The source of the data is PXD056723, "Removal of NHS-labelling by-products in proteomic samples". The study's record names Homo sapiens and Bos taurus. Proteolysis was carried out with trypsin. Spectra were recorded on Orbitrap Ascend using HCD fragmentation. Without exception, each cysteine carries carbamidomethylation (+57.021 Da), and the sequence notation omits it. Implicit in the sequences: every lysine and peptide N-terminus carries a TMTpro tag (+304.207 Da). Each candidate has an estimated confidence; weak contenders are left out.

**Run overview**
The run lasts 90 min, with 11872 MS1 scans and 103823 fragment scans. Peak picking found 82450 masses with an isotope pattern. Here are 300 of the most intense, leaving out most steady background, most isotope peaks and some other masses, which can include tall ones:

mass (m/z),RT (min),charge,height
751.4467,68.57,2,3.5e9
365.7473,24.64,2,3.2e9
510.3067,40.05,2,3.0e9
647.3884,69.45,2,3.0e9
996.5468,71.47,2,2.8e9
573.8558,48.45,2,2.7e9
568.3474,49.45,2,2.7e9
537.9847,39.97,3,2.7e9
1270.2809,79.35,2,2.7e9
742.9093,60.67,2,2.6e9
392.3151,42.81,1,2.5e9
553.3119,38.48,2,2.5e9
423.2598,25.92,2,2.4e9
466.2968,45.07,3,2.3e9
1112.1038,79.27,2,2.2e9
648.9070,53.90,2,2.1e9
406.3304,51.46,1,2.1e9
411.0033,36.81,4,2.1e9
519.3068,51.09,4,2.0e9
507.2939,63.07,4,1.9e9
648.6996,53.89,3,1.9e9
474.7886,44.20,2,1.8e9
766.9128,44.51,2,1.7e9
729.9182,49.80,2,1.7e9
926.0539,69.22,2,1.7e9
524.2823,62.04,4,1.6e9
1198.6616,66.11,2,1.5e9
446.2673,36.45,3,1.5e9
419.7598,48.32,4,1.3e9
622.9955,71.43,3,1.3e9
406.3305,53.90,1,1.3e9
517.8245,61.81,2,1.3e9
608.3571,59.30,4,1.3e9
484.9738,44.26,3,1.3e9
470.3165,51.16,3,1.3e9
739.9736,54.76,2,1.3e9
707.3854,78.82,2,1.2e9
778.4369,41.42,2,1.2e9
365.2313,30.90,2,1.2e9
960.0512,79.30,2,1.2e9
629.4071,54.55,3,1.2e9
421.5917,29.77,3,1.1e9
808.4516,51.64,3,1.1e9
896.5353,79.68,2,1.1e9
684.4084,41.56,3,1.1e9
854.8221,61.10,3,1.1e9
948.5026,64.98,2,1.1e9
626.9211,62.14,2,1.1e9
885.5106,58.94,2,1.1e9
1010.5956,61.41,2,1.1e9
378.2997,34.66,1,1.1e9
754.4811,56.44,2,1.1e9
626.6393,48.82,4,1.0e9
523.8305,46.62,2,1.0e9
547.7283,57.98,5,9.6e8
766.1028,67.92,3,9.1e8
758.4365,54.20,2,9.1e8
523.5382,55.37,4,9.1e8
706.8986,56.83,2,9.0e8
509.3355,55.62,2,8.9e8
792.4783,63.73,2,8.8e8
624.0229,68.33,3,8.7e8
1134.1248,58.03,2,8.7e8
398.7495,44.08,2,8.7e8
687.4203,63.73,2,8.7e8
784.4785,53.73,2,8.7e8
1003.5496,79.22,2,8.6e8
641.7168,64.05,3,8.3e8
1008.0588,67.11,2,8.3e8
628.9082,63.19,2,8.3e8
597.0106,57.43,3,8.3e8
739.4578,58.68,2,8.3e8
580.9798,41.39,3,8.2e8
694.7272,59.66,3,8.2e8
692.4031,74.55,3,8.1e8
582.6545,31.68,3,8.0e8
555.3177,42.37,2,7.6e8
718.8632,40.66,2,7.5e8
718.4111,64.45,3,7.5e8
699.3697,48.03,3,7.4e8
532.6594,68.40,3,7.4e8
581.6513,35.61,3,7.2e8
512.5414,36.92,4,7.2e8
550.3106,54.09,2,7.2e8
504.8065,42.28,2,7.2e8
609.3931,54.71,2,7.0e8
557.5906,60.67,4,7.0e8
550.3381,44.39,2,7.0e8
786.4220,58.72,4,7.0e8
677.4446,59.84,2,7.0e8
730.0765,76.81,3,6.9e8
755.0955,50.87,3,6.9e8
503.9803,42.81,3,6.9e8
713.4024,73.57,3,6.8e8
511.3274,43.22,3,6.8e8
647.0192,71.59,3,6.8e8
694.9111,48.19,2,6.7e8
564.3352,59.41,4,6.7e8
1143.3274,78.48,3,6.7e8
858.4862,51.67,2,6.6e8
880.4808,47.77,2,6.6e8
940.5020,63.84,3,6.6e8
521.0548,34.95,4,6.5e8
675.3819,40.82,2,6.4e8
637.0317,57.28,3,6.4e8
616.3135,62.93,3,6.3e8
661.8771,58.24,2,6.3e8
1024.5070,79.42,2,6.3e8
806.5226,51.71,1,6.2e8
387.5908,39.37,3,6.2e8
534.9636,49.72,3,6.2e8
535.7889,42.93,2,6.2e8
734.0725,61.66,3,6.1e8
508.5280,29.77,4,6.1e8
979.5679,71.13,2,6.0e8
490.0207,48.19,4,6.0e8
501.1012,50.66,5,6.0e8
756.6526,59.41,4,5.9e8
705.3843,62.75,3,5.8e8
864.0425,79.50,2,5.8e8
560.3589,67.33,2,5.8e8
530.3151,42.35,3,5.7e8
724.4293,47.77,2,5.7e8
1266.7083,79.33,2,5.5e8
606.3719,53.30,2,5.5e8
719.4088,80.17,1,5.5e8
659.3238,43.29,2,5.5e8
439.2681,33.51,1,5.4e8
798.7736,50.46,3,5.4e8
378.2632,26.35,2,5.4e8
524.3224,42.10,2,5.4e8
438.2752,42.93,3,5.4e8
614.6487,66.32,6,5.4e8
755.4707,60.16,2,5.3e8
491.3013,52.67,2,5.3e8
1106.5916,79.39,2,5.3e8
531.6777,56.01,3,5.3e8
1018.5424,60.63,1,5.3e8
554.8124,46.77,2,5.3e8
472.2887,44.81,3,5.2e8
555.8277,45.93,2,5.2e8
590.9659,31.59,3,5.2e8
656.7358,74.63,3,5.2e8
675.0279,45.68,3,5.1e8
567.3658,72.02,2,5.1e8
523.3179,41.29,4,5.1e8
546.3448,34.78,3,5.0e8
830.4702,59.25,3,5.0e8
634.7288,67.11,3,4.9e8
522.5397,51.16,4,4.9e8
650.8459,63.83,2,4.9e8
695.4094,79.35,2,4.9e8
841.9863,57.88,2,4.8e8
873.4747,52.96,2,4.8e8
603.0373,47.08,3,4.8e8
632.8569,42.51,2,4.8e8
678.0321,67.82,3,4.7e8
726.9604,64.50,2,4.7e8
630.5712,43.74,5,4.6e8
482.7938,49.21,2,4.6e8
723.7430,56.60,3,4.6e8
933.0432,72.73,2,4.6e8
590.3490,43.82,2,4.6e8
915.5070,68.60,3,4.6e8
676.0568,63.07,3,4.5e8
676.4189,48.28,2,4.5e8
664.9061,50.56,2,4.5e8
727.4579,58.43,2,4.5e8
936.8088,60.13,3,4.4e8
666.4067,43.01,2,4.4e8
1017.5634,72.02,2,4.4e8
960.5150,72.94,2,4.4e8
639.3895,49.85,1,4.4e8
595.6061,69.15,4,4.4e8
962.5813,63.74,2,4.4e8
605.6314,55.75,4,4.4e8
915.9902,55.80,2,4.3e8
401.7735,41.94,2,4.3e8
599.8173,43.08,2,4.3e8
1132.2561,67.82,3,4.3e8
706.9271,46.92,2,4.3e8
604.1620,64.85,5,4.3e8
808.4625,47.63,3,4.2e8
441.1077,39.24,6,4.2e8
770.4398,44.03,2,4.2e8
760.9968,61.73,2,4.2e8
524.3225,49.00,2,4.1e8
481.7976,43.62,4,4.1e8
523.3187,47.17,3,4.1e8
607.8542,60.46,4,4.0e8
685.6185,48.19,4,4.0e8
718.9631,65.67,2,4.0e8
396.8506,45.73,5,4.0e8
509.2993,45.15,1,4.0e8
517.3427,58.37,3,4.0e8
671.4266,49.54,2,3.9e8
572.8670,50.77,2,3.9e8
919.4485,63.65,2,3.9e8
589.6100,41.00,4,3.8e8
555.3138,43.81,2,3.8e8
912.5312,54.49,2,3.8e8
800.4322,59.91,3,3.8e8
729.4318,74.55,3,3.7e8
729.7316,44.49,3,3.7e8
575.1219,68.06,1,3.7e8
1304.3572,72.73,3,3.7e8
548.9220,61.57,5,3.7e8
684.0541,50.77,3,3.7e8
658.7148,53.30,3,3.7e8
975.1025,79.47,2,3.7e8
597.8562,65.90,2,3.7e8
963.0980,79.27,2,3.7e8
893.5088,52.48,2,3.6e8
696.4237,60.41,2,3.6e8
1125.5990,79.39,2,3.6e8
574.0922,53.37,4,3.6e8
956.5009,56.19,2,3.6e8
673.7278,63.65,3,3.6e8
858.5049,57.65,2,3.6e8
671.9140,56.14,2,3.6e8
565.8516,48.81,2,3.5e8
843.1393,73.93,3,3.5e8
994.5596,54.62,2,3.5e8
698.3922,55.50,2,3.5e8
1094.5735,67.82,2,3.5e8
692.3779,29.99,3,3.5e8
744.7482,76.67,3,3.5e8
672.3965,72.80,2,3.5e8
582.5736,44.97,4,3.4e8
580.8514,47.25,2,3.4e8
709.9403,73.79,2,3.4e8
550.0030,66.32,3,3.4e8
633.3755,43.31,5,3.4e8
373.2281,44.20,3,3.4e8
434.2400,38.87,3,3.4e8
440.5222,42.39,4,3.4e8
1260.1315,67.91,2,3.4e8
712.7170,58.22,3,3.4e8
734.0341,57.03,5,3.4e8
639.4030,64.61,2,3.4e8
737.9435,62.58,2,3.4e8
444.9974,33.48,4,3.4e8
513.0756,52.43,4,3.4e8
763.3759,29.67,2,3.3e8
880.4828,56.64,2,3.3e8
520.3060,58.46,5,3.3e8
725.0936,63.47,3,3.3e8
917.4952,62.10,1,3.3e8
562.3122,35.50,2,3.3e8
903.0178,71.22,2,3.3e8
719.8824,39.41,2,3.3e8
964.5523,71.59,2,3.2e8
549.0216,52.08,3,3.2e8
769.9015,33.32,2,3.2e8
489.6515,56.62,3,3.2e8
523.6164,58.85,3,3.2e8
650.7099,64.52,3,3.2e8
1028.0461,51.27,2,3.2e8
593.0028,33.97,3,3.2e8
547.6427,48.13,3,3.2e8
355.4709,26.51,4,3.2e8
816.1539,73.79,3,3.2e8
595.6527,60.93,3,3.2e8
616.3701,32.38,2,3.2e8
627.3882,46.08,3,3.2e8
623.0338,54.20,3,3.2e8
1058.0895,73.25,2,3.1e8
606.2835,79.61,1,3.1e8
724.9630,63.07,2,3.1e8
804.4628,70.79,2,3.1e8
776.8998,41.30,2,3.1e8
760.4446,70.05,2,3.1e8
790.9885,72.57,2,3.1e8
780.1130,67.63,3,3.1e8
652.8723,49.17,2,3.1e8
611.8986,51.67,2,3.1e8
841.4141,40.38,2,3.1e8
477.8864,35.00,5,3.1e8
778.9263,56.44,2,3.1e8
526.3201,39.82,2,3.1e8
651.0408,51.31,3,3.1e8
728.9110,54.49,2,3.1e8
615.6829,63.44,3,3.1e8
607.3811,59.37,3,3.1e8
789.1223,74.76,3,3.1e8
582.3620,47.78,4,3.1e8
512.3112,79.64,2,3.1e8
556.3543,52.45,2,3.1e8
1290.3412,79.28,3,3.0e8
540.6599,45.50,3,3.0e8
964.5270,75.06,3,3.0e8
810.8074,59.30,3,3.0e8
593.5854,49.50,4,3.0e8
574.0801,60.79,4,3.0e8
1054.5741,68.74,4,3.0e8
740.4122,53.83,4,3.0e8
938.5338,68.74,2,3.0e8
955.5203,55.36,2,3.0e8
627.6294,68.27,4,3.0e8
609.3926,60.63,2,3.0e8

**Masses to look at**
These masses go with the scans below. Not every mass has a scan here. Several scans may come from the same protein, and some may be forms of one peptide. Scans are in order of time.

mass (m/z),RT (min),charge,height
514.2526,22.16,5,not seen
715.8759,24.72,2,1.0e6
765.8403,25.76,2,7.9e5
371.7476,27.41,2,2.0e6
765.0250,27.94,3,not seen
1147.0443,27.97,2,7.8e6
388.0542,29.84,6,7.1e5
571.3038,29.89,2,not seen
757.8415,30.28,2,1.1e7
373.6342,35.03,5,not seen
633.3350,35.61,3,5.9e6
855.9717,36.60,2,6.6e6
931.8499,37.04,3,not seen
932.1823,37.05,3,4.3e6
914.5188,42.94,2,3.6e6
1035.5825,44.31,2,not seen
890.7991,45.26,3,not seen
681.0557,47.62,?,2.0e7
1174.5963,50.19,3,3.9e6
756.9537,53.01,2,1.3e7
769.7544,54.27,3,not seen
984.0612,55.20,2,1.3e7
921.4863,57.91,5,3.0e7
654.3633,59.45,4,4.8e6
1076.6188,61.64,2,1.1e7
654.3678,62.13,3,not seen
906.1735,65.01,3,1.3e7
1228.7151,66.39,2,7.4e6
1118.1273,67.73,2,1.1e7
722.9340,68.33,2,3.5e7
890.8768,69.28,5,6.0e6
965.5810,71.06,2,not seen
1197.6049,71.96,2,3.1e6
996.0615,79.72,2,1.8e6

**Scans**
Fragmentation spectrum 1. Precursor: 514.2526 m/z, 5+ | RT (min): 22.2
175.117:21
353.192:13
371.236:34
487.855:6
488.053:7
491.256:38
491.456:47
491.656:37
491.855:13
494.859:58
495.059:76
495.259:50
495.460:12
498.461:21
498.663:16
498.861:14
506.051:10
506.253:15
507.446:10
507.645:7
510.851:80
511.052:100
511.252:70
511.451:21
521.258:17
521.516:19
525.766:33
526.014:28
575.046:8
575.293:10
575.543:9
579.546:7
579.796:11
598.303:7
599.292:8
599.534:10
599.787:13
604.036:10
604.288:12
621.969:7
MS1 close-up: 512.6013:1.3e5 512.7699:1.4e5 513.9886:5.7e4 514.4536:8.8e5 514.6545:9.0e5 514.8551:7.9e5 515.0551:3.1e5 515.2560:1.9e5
What each peak is: -
Leading candidate: none found

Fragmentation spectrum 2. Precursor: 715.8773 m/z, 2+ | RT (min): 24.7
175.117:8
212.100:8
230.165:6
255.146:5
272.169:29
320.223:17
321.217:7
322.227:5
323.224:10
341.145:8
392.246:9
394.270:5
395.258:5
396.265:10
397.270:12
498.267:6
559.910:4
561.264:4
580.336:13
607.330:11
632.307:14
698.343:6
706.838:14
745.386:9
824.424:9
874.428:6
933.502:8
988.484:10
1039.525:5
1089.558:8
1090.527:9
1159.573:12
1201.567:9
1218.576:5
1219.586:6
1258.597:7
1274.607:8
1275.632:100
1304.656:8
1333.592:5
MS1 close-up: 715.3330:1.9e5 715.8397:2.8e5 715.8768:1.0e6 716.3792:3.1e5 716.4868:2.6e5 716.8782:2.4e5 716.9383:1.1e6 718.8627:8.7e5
What each peak is: 175.117 [y1 +R], 272.169 [y2 +P], 498.267 [y4 +PE], 824.424 [y7 +PTQ], 1039.525 [y9 +SQ], 392.246 [b1 +S], 607.330 [b3 +SQ], 933.502 [b6 +PTQ], 1159.573 [b8 +PE], 255.146 [y2-NH3]
Leading candidate: SSQPTQPEPR - firm
From: Sterol regulatory element-binding protein cleavage-activating protein (SCAP, Q12770)

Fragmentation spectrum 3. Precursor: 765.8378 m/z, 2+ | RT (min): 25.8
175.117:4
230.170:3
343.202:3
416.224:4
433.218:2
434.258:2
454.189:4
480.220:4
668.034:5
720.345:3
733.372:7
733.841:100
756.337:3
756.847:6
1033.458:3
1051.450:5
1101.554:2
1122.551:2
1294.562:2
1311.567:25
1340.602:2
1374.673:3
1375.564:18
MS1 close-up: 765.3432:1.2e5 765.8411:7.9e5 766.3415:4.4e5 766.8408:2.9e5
What each peak is: 175.117 [y1 +R], 480.220 [y4 +ASM(ox)], 434.258 [b1 +E], 1051.450 [b6], 416.224 [y4-CH4SO], 1033.458 [b6-H2O], 756.847 [prec-H2O++]
Leading candidate: EMQENDASM(ox)R - good
From: Cytochrome b-c1 complex subunit 1, mitochondrial (UQCRC1, P31930)

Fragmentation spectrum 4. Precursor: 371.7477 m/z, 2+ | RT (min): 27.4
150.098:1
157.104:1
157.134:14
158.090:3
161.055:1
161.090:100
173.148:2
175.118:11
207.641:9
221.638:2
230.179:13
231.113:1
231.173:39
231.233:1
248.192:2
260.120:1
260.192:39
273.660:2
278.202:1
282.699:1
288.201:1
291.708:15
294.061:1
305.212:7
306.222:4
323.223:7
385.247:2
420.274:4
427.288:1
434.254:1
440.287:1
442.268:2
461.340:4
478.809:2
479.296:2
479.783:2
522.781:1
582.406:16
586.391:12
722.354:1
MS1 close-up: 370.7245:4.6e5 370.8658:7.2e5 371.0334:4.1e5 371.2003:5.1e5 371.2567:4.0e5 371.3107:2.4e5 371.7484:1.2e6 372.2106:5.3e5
What each peak is: -
Leading candidate: unassigned

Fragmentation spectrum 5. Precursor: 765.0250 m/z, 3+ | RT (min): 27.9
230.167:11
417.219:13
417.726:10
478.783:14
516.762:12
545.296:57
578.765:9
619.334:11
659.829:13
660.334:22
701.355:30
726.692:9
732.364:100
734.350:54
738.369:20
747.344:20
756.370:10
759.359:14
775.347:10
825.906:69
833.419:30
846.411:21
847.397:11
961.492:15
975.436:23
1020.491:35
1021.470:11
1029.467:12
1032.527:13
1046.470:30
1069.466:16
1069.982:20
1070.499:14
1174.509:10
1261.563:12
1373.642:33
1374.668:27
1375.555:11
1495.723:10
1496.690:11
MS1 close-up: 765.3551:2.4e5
What each peak is: 660.334 [y5], 775.347 [y6 +D], 846.411 [y7 +A], 975.436 [y8 +E], 1046.470 [y9 +A], 1174.509 [y10 +Q], 1261.563 [y11 +S], 619.334 [b3 +DAQ], 734.350 [b4 +D], 833.419 [b5 +V], 961.492 [b6 +Q], 1032.527 [b7 +A], 1029.467 [y9-NH3], 578.765 [y10-H2O++], 759.359 [prec-NH3+++]
Leading candidate: DAQDVQASQAEADQQQTR - firm
From: Ribosome-binding protein 1 (RRBP1, Q9P2E9)

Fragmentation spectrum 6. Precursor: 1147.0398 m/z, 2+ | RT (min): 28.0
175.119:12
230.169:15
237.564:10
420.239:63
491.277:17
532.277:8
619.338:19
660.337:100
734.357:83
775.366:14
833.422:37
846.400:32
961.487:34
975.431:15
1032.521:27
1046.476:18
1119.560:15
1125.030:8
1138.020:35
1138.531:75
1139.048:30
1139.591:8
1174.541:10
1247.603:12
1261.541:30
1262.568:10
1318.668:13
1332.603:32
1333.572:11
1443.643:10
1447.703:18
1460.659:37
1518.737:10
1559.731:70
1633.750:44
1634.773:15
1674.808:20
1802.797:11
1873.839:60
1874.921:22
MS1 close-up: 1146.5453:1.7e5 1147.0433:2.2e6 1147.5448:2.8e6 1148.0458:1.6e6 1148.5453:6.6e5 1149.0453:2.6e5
The same neutral mass as scan 5, at another charge and at about the same time. The peaks in common include scan 5's b5, b6, b7, y5, y6, y7, y8 and y9.
What each peak is: 175.119 [y1 +R], 532.277 [y4 +QQT], 660.337 [y5 +Q], 775.366 [y6 +D], 846.400 [y7 +A], 975.431 [y8 +E], 1046.476 [y9 +A], 1174.541 [y10 +Q], 1332.603 [y12 +AS], 1460.659 [y13 +Q], 1559.731 [y14 +V], 1802.797 [y16 +QD], 1873.839 [y17 +A], 420.239 [b1 +D], 491.277 [b2 +A], 619.338 [b3 +Q], 734.357 [b4 +D], 833.422 [b5 +V], 961.487 [b6 +Q], 1032.521 [b7 +A], 1119.560 [b8 +S], 1247.603 [b9 +Q], 1318.668 [b10 +A], 1447.703 [b11 +E], 1518.737 [b12 +A], 1633.750 [b13 +D], 1443.643 [y13-NH3], 1138.020 [prec-H2O++], 1138.531 [prec-NH3++]
Leading candidate: DAQDVQASQAEADQQQTR - firm
From: Ribosome-binding protein 1 (RRBP1, Q9P2E9)

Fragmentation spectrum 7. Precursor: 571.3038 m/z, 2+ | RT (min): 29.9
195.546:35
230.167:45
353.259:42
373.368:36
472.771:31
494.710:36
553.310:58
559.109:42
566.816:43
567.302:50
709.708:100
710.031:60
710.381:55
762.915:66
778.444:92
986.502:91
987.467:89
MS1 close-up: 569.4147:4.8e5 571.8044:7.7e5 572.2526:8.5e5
What each peak is: -
Leading candidate: none found

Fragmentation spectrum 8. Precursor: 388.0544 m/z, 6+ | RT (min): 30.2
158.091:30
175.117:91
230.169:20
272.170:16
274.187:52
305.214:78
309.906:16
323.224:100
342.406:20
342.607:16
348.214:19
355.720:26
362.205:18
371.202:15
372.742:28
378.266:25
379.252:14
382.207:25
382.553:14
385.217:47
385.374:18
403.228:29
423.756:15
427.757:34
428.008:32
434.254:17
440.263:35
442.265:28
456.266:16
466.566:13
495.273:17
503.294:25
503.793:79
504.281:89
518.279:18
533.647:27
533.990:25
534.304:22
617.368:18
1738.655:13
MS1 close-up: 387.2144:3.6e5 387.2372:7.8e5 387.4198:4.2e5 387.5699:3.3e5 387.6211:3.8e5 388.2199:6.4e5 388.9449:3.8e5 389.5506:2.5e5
What each peak is: -
Leading candidate: unknown

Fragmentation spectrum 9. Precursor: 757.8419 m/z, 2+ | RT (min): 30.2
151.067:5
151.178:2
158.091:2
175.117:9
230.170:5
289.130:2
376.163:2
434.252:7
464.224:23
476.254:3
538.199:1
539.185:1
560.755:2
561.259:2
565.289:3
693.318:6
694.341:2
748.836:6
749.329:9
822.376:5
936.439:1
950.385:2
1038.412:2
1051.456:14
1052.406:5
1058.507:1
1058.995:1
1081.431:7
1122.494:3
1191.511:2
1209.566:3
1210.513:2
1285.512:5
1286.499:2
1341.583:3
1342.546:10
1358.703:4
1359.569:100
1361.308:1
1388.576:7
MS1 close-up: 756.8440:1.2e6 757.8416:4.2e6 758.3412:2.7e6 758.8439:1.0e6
Relative to scan 3, this peptide measures about 15.99 Da lighter. Shared peaks include scan 3's b1, b6 and y1. Shifted by that mass: scan 3's y4 to 464.224.
What each peak is: 175.117 [y1 +R], 464.224 [y4 +ASM], 950.385 [y8], 1081.431 [y9 +M], 434.252 [b1 +E], 565.289 [b2 +M], 936.439 [b5 +QEN], 1051.456 [b6 +D], 1122.494 [b7 +A], 158.091 [y1-NH3], 289.130 [y2-NH3], 376.163 [y3-NH3], 1191.511 [b8-H2O], 748.836 [prec-H2O++], 749.329 [prec-NH3++]
Leading candidate: EMQENDASMR - firm
From: Cytochrome b-c1 complex subunit 1, mitochondrial (UQCRC1, P31930)

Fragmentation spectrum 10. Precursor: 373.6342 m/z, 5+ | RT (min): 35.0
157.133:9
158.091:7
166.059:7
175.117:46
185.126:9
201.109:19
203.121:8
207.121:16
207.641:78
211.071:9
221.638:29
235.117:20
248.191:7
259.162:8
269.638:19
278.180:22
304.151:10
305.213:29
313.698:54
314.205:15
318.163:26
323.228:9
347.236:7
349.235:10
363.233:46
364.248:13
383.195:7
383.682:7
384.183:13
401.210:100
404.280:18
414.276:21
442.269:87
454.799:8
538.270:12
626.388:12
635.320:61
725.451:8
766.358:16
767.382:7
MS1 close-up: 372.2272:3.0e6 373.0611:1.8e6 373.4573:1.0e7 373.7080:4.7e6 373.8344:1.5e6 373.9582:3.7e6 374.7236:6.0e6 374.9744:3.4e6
What each peak is: -
Leading candidate: no peptide assigned

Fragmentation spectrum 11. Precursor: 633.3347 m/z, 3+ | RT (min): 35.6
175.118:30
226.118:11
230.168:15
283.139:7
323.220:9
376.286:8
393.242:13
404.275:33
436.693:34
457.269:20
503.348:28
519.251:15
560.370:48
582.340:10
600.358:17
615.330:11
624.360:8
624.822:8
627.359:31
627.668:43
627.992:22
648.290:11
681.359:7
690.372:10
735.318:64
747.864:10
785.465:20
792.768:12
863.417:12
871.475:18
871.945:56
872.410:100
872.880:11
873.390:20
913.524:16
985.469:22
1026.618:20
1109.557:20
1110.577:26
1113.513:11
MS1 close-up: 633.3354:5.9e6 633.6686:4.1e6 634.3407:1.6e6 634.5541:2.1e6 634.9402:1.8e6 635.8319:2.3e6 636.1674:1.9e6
What each peak is: 175.118 [y1 +R], 519.251 [y4 +TNE], 648.290 [y5 +E], 735.318 [y6 +S], 436.693 [y7++ +H], 985.469 [y8 +L], 1113.513 [y9 +Q], 747.864 [y13++], 404.275 [b1 +V], 503.348 [b2 +V], 560.370 [b3 +G], 785.465 [b5 +PQ], 913.524 [b6 +Q], 1026.618 [b7 +L], 582.340 [b8++ +H], 690.372 [b10++ +SE], 376.286 [a1], 627.668 [prec-NH3+++], 226.118 [int PQ], 283.139 [int GPQ]
Leading candidate: VVGPQQLHSETNER - firm
From: Mitochondrial import inner membrane translocase subunit Tim29 (TIMM29, Q9BSF4)

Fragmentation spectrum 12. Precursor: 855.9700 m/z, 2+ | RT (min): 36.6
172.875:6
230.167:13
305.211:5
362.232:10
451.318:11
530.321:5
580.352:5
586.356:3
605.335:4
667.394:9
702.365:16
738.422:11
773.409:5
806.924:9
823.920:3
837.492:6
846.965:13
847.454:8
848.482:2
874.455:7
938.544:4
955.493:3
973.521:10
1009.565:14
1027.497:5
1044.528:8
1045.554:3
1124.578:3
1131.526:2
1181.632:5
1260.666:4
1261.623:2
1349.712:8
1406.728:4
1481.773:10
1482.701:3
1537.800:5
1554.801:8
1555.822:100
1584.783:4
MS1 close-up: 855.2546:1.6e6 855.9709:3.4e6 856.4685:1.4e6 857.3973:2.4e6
What each peak is: 451.318 [y1 +K], 580.352 [y2 +E], 667.394 [y3 +S], 738.422 [y4 +A], 837.492 [y5 +V], 938.544 [y6 +T], 1009.565 [y7 +A], 1181.632 [y9 +GD], 1349.712 [y11 +PA], 362.232 [b1 +G], 530.321 [b3 +PA], 702.365 [b5 +GD], 773.409 [b6 +A], 874.455 [b7 +T], 973.521 [b8 +V], 955.493 [b8-H2O], 846.965 [prec-H2O++], 847.454 [prec-NH3++], 305.211 [intact tag]
Leading candidate: GPAGDATVASEK - firm
From: Neutral amino acid transporter B(0) (SLC1A5, Q15758)

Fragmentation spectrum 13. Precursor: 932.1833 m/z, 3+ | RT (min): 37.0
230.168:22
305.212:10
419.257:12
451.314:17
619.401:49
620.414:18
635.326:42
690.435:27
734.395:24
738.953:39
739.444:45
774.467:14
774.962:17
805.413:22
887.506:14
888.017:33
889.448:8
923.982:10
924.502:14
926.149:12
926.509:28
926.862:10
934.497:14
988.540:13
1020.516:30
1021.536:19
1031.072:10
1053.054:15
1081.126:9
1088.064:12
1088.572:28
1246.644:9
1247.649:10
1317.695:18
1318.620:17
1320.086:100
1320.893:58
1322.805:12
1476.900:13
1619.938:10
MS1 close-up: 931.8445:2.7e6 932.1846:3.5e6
What each peak is: 451.314 [y1 +K], 619.401 [y3 +PA], 690.435 [y4 +A], 1476.900 [y8], 738.953 [y8++], 774.467 [y9++ +A], 887.506 [y11++ +PE], 419.257 [b1 +N], 635.326 [b3 +TD], 734.395 [b4 +V], 1020.516 [b7 +AQS], 1246.644 [b9 +PE], 1088.064 [b15++], 305.212 [intact tag], 774.962 [y9++ 13C], 1088.572 [b15++ 13C], 1247.649 [b9 13C]
Leading candidate: NTDVAQSPEAPKQEAPAK with an M+1 precursor - tentative; alternatively NTDVAQ(deam)SPEAPKQEAPAK - speculative; alternatively NTDVAQSPEAPKQ(deam)EAPAK - speculative
From: Ribosome-binding protein 1 (RRBP1, Q9P2E9), if the peptide is right

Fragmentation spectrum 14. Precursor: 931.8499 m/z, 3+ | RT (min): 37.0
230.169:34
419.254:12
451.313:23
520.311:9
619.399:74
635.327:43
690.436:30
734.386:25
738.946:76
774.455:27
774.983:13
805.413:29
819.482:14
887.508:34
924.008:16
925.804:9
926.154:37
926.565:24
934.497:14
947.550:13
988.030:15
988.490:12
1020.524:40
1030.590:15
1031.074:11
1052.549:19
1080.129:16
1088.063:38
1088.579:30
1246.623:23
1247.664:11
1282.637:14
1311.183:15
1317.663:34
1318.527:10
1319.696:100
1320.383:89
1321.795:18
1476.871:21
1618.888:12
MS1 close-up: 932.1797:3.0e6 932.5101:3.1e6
What each peak is: 451.313 [y1 +K], 619.399 [y3 +PA], 690.436 [y4 +A], 819.482 [y5 +E], 947.550 [y6 +Q], 1476.871 [y8 +PK], 738.946 [y8++], 774.455 [y9++ +A], 887.508 [y11++ +PE], 1030.590 [y14++ +AQS], 1080.129 [y15++ +V], 419.254 [b1 +N], 520.311 [b2 +T], 635.327 [b3 +D], 734.386 [b4 +V], 1020.524 [b7 +AQS], 1246.623 [b9 +PE], 1317.663 [b10 +A], 924.008 [b12++ +PK], 988.030 [b13++ +Q], 1052.549 [b14++ +E], 1088.063 [b15++ +A]
Leading candidate: NTDVAQSPEAPKQEAPAK - firm
From: Ribosome-binding protein 1 (RRBP1, Q9P2E9)

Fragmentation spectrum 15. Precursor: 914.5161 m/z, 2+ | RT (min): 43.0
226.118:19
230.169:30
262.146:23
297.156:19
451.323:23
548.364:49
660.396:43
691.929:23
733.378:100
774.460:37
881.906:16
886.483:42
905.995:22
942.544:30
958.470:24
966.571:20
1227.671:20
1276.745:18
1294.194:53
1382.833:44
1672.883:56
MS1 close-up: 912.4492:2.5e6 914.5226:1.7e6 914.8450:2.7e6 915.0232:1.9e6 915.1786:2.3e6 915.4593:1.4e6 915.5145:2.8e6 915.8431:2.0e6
What each peak is: 451.323 [y1 +K], 548.364 [y2 +P], 774.460 [y4 +PE], 942.544 [y6 +PA], 660.396 [b4], 886.483 [b6 +PE], 905.995 [prec-NH3++]
Leading candidate: GLANPEPAPEPK - good
From: Protein transport protein Sec16A (SEC16A, O15027)

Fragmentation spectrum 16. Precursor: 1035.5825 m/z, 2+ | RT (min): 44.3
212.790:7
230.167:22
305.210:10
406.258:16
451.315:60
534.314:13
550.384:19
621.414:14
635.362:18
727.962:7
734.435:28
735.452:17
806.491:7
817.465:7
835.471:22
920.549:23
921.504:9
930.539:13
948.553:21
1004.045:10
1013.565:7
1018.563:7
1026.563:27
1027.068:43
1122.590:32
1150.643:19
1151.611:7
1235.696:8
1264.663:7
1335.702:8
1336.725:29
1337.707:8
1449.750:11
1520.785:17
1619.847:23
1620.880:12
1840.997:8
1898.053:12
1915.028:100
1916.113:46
What each peak is: 451.315 [y1 +K], 550.384 [y2 +V], 621.414 [y3 +A], 735.452 [y4 +N], 806.491 [y5 +A], 920.549 [y6 +N], 1122.590 [y8 +SD], 1235.696 [y9 +I], 1336.725 [y10 +T], 406.258 [b1 +T], 534.314 [b2 +Q], 635.362 [b3 +T], 734.435 [b4 +V], 835.471 [b5 +T], 948.553 [b6 +I], 1150.643 [b8 +SD], 1264.663 [b9 +N], 1335.702 [b10 +A], 1449.750 [b11 +N], 1520.785 [b12 +A], 1619.847 [b13 +V], 817.465 [b5-H2O], 930.539 [b6-H2O], 1018.563 [b7-NH3], 1026.563 [prec-H2O++], 1027.068 [prec-NH3++], 305.210 [intact tag]
Leading candidate: TQTVTISDNANAVK - firm
From: Protein 4.1 (EPB41, P11171)

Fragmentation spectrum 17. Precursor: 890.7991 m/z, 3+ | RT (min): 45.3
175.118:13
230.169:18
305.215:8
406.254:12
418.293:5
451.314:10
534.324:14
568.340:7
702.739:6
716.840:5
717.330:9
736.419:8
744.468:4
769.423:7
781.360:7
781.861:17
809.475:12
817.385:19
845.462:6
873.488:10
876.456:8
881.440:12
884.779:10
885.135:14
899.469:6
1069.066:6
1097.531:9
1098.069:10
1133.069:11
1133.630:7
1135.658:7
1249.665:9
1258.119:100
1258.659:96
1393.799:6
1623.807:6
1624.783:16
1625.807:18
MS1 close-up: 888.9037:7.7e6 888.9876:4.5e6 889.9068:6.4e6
What each peak is: 175.118 [y1 +R], 1135.658 [y7], 568.340 [y7++], 899.469 [y13++], 1069.066 [y16++ +PLE], 1133.069 [y18++ +AG], 406.254 [b1 +T], 534.324 [b3 +AG], 744.468 [b5 +PL], 873.488 [b6 +E], 885.135 [prec-NH3+++], 305.215 [intact tag]
Leading candidate: TAGPLESSETEEASQLKER - good
From: Ribosome-binding protein 1 (RRBP1, Q9P2E9)

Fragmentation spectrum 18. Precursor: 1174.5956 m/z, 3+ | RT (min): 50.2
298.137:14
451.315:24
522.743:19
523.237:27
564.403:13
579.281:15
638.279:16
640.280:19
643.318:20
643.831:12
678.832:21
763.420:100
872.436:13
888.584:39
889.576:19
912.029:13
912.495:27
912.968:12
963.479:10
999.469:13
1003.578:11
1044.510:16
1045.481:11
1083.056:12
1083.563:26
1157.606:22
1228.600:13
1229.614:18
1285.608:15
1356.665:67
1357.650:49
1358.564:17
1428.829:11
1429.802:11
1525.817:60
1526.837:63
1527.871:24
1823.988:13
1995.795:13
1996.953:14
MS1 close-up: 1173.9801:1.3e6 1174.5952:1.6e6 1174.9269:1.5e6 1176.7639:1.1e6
What each peak is: 451.315 [y1 +K], 564.403 [y2 +L], 888.584 [y5 +PVQ], 1429.802 [y10], 1526.837 [y11 +P], 1823.988 [y14 +PEA], 912.495 [y14++], 1083.563 [y18++], 872.436 [b5], 1044.510 [b7 +GD], 522.743 [b7++], 579.281 [b8++ +I], 1228.600 [b9 +A], 643.318 [b10++ +G], 1356.665 [b11 +A], 678.832 [b11++], 1357.650 [b25-NH3++], 298.137 [int PEA]
Leading candidate: SHVEDGDIAGAPASSPEAPPAEQ(deam)DPVQLK - tentative; alternatively SHVEDGDIAGAPASSPEAPPAEQDPVQLK with an M+1 precursor - speculative
The 1 Da shift has two readings: isotope or deamidation.
From: Ribosome-binding protein 1 (RRBP1, Q9P2E9), if the peptide is right

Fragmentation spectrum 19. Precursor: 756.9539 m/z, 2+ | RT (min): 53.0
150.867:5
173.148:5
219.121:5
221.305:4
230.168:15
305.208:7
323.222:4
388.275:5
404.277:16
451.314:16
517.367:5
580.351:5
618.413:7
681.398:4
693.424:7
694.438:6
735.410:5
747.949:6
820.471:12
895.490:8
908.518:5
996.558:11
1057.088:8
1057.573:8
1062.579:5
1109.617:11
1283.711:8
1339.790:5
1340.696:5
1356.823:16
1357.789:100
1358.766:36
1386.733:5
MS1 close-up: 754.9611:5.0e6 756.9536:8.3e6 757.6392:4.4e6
What each peak is: 451.314 [y1 +K], 580.351 [y2 +E], 693.424 [y3 +I], 895.490 [y5 +SD], 996.558 [y6 +T], 1109.617 [y7 +L], 404.277 [b1 +V], 517.367 [b2 +L], 618.413 [b3 +T], 820.471 [b5 +SD], 1062.579 [b7 +IE], 747.949 [prec-H2O++], 305.208 [intact tag]
Leading candidate: VLTSDIEK - firm
From: NADP-dependent malic enzyme (ME1, P48163)

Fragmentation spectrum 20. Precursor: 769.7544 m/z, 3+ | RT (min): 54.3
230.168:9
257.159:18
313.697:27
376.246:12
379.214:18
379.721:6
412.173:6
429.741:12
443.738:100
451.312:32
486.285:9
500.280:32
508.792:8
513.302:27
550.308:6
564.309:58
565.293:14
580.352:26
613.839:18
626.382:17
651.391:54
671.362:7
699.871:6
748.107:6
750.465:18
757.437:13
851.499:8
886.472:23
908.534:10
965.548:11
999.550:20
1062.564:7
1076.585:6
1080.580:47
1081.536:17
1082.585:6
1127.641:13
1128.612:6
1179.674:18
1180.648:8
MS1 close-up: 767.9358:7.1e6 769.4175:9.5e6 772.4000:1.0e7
What each peak is: 451.312 [y1 +K], 580.352 [y2 +E], 651.391 [y3 +A], 750.465 [y4 +V], 851.499 [y5 +T], 908.534 [y6 +G], 965.548 [y7 +G], 376.246 [b1 +A], 513.302 [b2 +H], 257.159 [b2++], 626.382 [b3 +L], 313.697 [b3++], 565.293 [b7++], 1062.564 [y8-NH3]
Leading candidate: AHLM(ox)EVQVNGGTVAEK - firm
From: Large ribosomal subunit protein uL3 (RPL3, P39872, Bos taurus)

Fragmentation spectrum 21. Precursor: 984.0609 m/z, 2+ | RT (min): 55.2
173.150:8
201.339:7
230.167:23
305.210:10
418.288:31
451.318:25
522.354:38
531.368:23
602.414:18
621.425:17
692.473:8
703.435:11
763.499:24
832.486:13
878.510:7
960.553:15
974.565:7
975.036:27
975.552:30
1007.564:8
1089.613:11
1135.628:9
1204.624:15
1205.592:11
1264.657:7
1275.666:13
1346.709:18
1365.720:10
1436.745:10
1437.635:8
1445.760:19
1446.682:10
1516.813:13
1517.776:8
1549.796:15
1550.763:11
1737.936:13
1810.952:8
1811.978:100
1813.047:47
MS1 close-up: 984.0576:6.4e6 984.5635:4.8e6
What each peak is: 451.318 [y1 +K], 522.354 [y2 +A], 621.425 [y3 +V], 692.473 [y4 +A], 763.499 [y5 +A], 878.510 [y6 +D], 1007.564 [y7 +E], 1135.628 [y8 +Q], 1264.657 [y9 +E], 1365.720 [y10 +T], 1436.745 [y11 +A], 602.414 [b3 +LLA], 960.553 [b6 +TEQ], 1089.613 [b7 +E], 1204.624 [b8 +D], 1275.666 [b9 +A], 1346.709 [b10 +A], 1445.760 [b11 +V], 1516.813 [b12 +A], 975.552 [prec-NH3++]
Leading candidate: LLATEQEDAAVAK - firm
From: Ribosome-binding protein 1 (RRBP1, Q9P2E9)

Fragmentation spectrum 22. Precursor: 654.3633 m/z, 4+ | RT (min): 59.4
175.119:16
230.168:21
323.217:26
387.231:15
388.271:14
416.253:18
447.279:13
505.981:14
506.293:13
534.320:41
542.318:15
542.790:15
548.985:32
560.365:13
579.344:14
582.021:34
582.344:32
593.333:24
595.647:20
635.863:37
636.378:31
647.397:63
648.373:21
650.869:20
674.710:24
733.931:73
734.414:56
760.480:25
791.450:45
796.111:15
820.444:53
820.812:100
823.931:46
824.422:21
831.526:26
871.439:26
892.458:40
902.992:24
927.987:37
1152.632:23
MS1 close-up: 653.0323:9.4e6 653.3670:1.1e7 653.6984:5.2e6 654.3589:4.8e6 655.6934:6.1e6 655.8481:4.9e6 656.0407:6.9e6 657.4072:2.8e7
What each peak is: 175.119 [y1 +R], 593.333 [y5], 871.439 [y7 +YD], 823.931 [y11++], 892.458 [y12++ +H], 927.987 [y13++ +A], 534.320 [b2 +TQ], 647.397 [b3 +L], 760.480 [b4 +I], 831.526 [b5 +A], 542.318 [b7++ +HD], 505.981 [b8+++ +K], 548.985 [b9+++ +E], 582.021 [b10+++ +V], 636.378 [b11+++ +Y], 674.710 [b12+++ +D]
Leading candidate: TQLIAHDKEVYDIAFSR - firm
From: DDB1- and CUL4-associated factor 7 (DCAF7, P61962)

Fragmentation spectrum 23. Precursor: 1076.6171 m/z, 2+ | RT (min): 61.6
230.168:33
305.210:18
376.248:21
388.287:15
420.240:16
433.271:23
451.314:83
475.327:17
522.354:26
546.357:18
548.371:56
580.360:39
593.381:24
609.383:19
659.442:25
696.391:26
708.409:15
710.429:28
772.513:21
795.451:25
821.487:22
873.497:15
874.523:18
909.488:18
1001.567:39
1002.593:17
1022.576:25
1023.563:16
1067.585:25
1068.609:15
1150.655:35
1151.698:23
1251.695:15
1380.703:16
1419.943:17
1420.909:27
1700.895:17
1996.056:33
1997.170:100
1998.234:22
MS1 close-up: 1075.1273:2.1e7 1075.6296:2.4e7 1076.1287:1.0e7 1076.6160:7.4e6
What each peak is: 451.314 [y1 +K], 522.354 [y2 +A], 593.381 [y3 +A], 708.409 [y4 +D], 821.487 [y5 +L], 1251.695 [y9], 1380.703 [y10 +E], 433.271 [b1 +Q], 546.357 [b2 +L], 659.442 [b3 +L], 772.513 [b4 +L], 795.451 [y12-NH3++], 305.210 [intact tag]
Leading candidate: QLLLESQSQLDAAK - firm
From: Ribosome-binding protein 1 (RRBP1, Q9P2E9)

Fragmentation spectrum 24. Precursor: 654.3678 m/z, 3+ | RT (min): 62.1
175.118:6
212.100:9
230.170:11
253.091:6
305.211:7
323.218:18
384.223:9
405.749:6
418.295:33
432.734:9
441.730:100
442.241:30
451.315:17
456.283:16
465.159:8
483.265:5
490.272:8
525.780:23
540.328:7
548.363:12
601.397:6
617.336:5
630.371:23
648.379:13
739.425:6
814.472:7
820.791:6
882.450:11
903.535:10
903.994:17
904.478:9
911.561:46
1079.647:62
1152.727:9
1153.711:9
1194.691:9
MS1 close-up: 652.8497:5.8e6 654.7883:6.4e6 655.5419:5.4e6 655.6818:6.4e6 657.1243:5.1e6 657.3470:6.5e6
What each peak is: 175.118 [y1 +R], 601.397 [y5], 911.561 [y8 +PNV], 456.283 [y8++], 1079.647 [y10 +PA], 540.328 [y10++], 418.295 [b1 +I], 630.371 [b3 +PD], 384.223 [b4++ +H], 882.450 [b5 +D], 441.730 [b5++], 525.780 [b7++ +PA], 212.100 [int PN], 253.091 [int DH], 305.211 [intact tag]
Leading candidate: IPDHDPAPNVTVLLR - firm
From: Ribosome-binding protein 1 (RRBP1, Q9P2E9)

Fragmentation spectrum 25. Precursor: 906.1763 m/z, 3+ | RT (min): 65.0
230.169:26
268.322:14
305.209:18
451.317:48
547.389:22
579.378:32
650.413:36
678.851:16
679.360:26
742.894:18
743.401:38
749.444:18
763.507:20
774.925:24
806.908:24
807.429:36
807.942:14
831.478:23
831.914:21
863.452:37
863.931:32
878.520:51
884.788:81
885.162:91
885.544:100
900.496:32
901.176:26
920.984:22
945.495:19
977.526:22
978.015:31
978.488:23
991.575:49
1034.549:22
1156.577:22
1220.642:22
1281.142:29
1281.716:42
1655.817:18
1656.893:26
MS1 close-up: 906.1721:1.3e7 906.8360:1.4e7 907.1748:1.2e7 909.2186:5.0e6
What each peak is: 451.317 [y1 +K], 579.378 [y2 +Q], 650.413 [y3 +A], 763.507 [y4 +L], 878.520 [y5 +D], 749.444 [y10++], 991.575 [b8], 742.894 [b12++], 863.452 [b14++ +QL], 977.526 [b16++ +LD], 900.496 [prec-NH3+++]
Leading candidate: M(ox)VLAAAGGVEHQQLLDLAQK - good
From: Cytochrome b-c1 complex subunit 1, mitochondrial (UQCRC1, P31930)

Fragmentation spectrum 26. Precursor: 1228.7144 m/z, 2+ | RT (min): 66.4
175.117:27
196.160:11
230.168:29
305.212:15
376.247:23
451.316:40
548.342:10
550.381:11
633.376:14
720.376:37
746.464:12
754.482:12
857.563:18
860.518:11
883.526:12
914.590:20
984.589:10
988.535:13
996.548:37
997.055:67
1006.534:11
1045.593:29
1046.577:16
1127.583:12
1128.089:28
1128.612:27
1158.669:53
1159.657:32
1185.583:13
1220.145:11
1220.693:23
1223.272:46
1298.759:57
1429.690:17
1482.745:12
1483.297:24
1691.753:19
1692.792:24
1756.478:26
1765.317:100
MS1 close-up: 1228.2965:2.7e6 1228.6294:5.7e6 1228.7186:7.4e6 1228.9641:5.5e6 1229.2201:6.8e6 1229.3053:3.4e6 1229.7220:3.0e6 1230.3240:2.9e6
What each peak is: 451.316 [y1 +K], 550.381 [y2 +V], 857.563 [y5 +PPL], 914.590 [y6 +G], 1298.759 [y10], 633.376 [b3 +TLN], 746.464 [b4 +I], 860.518 [b5 +N], 1045.593 [b7 +GQ], 1158.669 [b8 +I], 305.212 [intact tag]
Leading candidate: TLNINGQIPTGEGPPLVK - good
From: Protein 4.1 (EPB41, P11171)

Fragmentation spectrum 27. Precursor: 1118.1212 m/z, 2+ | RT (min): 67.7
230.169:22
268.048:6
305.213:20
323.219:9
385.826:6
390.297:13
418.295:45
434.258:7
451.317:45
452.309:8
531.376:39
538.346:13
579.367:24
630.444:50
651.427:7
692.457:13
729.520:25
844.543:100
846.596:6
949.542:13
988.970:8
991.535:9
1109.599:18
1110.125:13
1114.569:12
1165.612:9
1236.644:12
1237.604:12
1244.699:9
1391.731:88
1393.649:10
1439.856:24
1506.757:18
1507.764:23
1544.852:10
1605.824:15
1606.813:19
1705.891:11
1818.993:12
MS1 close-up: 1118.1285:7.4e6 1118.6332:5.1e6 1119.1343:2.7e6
What each peak is: 451.317 [y1 +K], 579.367 [y2 +Q], 692.457 [y3 +L], 949.542 [y5 +EQ], 1165.612 [y7 +TD], 1391.731 [y9 +PE], 1506.757 [y10 +D], 1605.824 [y11 +V], 418.295 [b1 +L], 531.376 [b2 +L], 630.444 [b3 +V], 729.520 [b4 +V], 844.543 [b5 +D], 390.297 [a1], 1109.599 [prec-NH3++], 305.213 [intact tag], 1507.764 [y10 13C]
Leading candidate: LLVVDPETDEQLQK - good
From: Na(+)/H(+) exchange regulatory cofactor NHE-RF1 (NHERF1, O14745)

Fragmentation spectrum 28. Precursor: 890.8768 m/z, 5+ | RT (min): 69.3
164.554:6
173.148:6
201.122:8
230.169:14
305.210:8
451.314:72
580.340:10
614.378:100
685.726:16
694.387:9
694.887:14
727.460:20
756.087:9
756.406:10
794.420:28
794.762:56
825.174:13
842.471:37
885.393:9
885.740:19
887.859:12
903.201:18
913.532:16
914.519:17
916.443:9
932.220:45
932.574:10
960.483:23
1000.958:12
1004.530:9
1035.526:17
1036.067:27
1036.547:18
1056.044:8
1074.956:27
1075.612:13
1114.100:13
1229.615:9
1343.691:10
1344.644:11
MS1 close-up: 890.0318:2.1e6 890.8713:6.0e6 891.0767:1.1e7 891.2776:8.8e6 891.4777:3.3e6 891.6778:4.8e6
What each peak is: -
Leading candidate: unassigned

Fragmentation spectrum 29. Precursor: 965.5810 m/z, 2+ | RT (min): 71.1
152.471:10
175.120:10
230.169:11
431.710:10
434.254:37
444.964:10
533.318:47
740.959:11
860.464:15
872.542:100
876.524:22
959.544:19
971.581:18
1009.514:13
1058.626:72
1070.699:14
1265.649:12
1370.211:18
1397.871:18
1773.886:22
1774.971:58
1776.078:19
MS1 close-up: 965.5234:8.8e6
What each peak is: 872.542 [y6], 1070.699 [y8 +VV], 1397.871 [y11 +PMV], 434.254 [b1 +E], 533.318 [b2 +V], 959.544 [b6], 1058.626 [b7 +V]
Leading candidate: EVPMVVVPPVGAK - good
From: Ribosome-binding protein 1 (RRBP1, Q9P2E9)

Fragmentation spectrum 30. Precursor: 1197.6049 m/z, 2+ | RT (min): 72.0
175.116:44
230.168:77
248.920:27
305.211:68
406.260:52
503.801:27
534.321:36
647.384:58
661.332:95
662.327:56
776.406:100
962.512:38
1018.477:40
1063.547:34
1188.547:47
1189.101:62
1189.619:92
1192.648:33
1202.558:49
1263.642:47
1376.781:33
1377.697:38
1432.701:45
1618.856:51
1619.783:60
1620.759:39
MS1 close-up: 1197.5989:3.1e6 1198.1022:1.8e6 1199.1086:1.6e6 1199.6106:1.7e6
What each peak is: 175.116 [y1 +R], 661.332 [y5], 1018.477 [y8 +LED], 1432.701 [y12], 406.260 [b1 +T], 534.321 [b2 +Q], 962.512 [b5 +LEW], 1263.642 [b8 +TEA], 1618.856 [b11 +ILE], 1189.101 [prec-NH3++], 305.211 [intact tag]
Leading candidate: TQLEWTEAILEDEQTQR - firm
From: Ribosome-binding protein 1 (RRBP1, Q9P2E9)

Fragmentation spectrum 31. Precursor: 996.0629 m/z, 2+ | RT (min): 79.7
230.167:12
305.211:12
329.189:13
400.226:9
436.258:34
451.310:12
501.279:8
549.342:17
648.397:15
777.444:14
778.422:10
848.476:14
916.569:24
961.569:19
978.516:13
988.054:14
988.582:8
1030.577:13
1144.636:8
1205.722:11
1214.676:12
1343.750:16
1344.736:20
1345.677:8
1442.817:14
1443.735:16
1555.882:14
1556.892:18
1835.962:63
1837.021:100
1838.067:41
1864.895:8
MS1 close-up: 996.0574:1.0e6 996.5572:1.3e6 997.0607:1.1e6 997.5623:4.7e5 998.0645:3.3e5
What each peak is: 329.189 [y3 +PGR], 400.226 [y4 +A], 501.279 [y5 +T], 1030.577 [y10], 1214.676 [y12 +AI], 1343.750 [y13 +E], 1442.817 [y14 +V], 1555.882 [y15 +L], 436.258 [b1 +M], 549.342 [b2 +L], 648.397 [b3 +V], 777.444 [b4 +E], 848.476 [b5 +A], 961.569 [b6 +I], 305.211 [intact tag], 1556.892 [y15 13C]
Leading candidate: MLVEAIMLLTATAPGR - firm
From: Protein HGH1 homolog (HGH1, Q9BTY7)

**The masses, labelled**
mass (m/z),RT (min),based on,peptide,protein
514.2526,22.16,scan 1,unknown,-
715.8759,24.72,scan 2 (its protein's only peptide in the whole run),SSQPTQPEPR,SCAP (rests on one peptide)
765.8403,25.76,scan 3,EMQENDASM(ox)R,UQCRC1
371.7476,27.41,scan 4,unknown,-
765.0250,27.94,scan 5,DAQDVQASQAEADQQQTR,RRBP1
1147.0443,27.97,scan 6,DAQDVQASQAEADQQQTR,RRBP1
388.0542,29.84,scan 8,unknown,-
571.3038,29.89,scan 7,unknown,-
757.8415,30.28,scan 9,EMQENDASMR,UQCRC1
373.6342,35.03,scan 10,unknown,-
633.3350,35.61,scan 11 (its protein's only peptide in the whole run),VVGPQQLHSETNER,TIMM29 (rests on one peptide)
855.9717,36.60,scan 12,GPAGDATVASEK,SLC1A5
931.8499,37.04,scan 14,NTDVAQSPEAPKQEAPAK,RRBP1
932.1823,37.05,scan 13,NTDVAQSPEAPKQEAPAK with an M+1 precursor (only a guess),"RRBP1, if the peptide is right"
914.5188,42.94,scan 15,GLANPEPAPEPK,SEC16A
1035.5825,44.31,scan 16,TQTVTISDNANAVK,EPB41
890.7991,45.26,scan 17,TAGPLESSETEEASQLKER,RRBP1
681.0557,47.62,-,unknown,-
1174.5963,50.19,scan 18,SHVEDGDIAGAPASSPEAPPAEQ(deam)DPVQLK (uncertain),"RRBP1, if the peptide is right"
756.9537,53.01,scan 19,VLTSDIEK,ME1
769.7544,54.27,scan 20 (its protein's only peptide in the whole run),AHLM(ox)EVQVNGGTVAEK,RPL3 (rests on one peptide)
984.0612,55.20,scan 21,LLATEQEDAAVAK,RRBP1
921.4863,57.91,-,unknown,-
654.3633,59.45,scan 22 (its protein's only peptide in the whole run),TQLIAHDKEVYDIAFSR,DCAF7 (rests on one peptide)
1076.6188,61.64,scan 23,QLLLESQSQLDAAK,RRBP1
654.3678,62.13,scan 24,IPDHDPAPNVTVLLR,RRBP1
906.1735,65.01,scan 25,M(ox)VLAAAGGVEHQQLLDLAQK,UQCRC1
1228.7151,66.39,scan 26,TLNINGQIPTGEGPPLVK,EPB41
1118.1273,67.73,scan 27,LLVVDPETDEQLQK,NHERF1
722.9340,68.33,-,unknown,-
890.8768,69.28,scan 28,unknown,-
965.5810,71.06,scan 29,EVPMVVVPPVGAK,RRBP1
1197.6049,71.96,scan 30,TQLEWTEAILEDEQTQR,RRBP1
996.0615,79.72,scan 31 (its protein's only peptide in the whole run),MLVEAIMLLTATAPGR,HGH1 (rests on one peptide)

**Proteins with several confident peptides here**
- Scans 3, 9 and 25: 2 peptides of Cytochrome b-c1 complex subunit 1, mitochondrial (UQCRC1, P31930). These scans cover residues 171-180 and 229-248 of its 480 residues.
- Scans 5, 6, 14, 17, 21, 23, 24, 29 and 30: 8 peptides of Ribosome-binding protein 1 (RRBP1, Q9P2E9). These scans cover residues 83-97, 176-188, 609-626, 708-720, 971-988, 1228-1241, 1292-1308 and 1334-1352 of its 1410 residues. Scans 13 and 18 may belong here too.
- Scans 16 and 26: 2 peptides of Protein 4.1 (EPB41, P11171). These scans cover residues 716-747 of its 864 residues.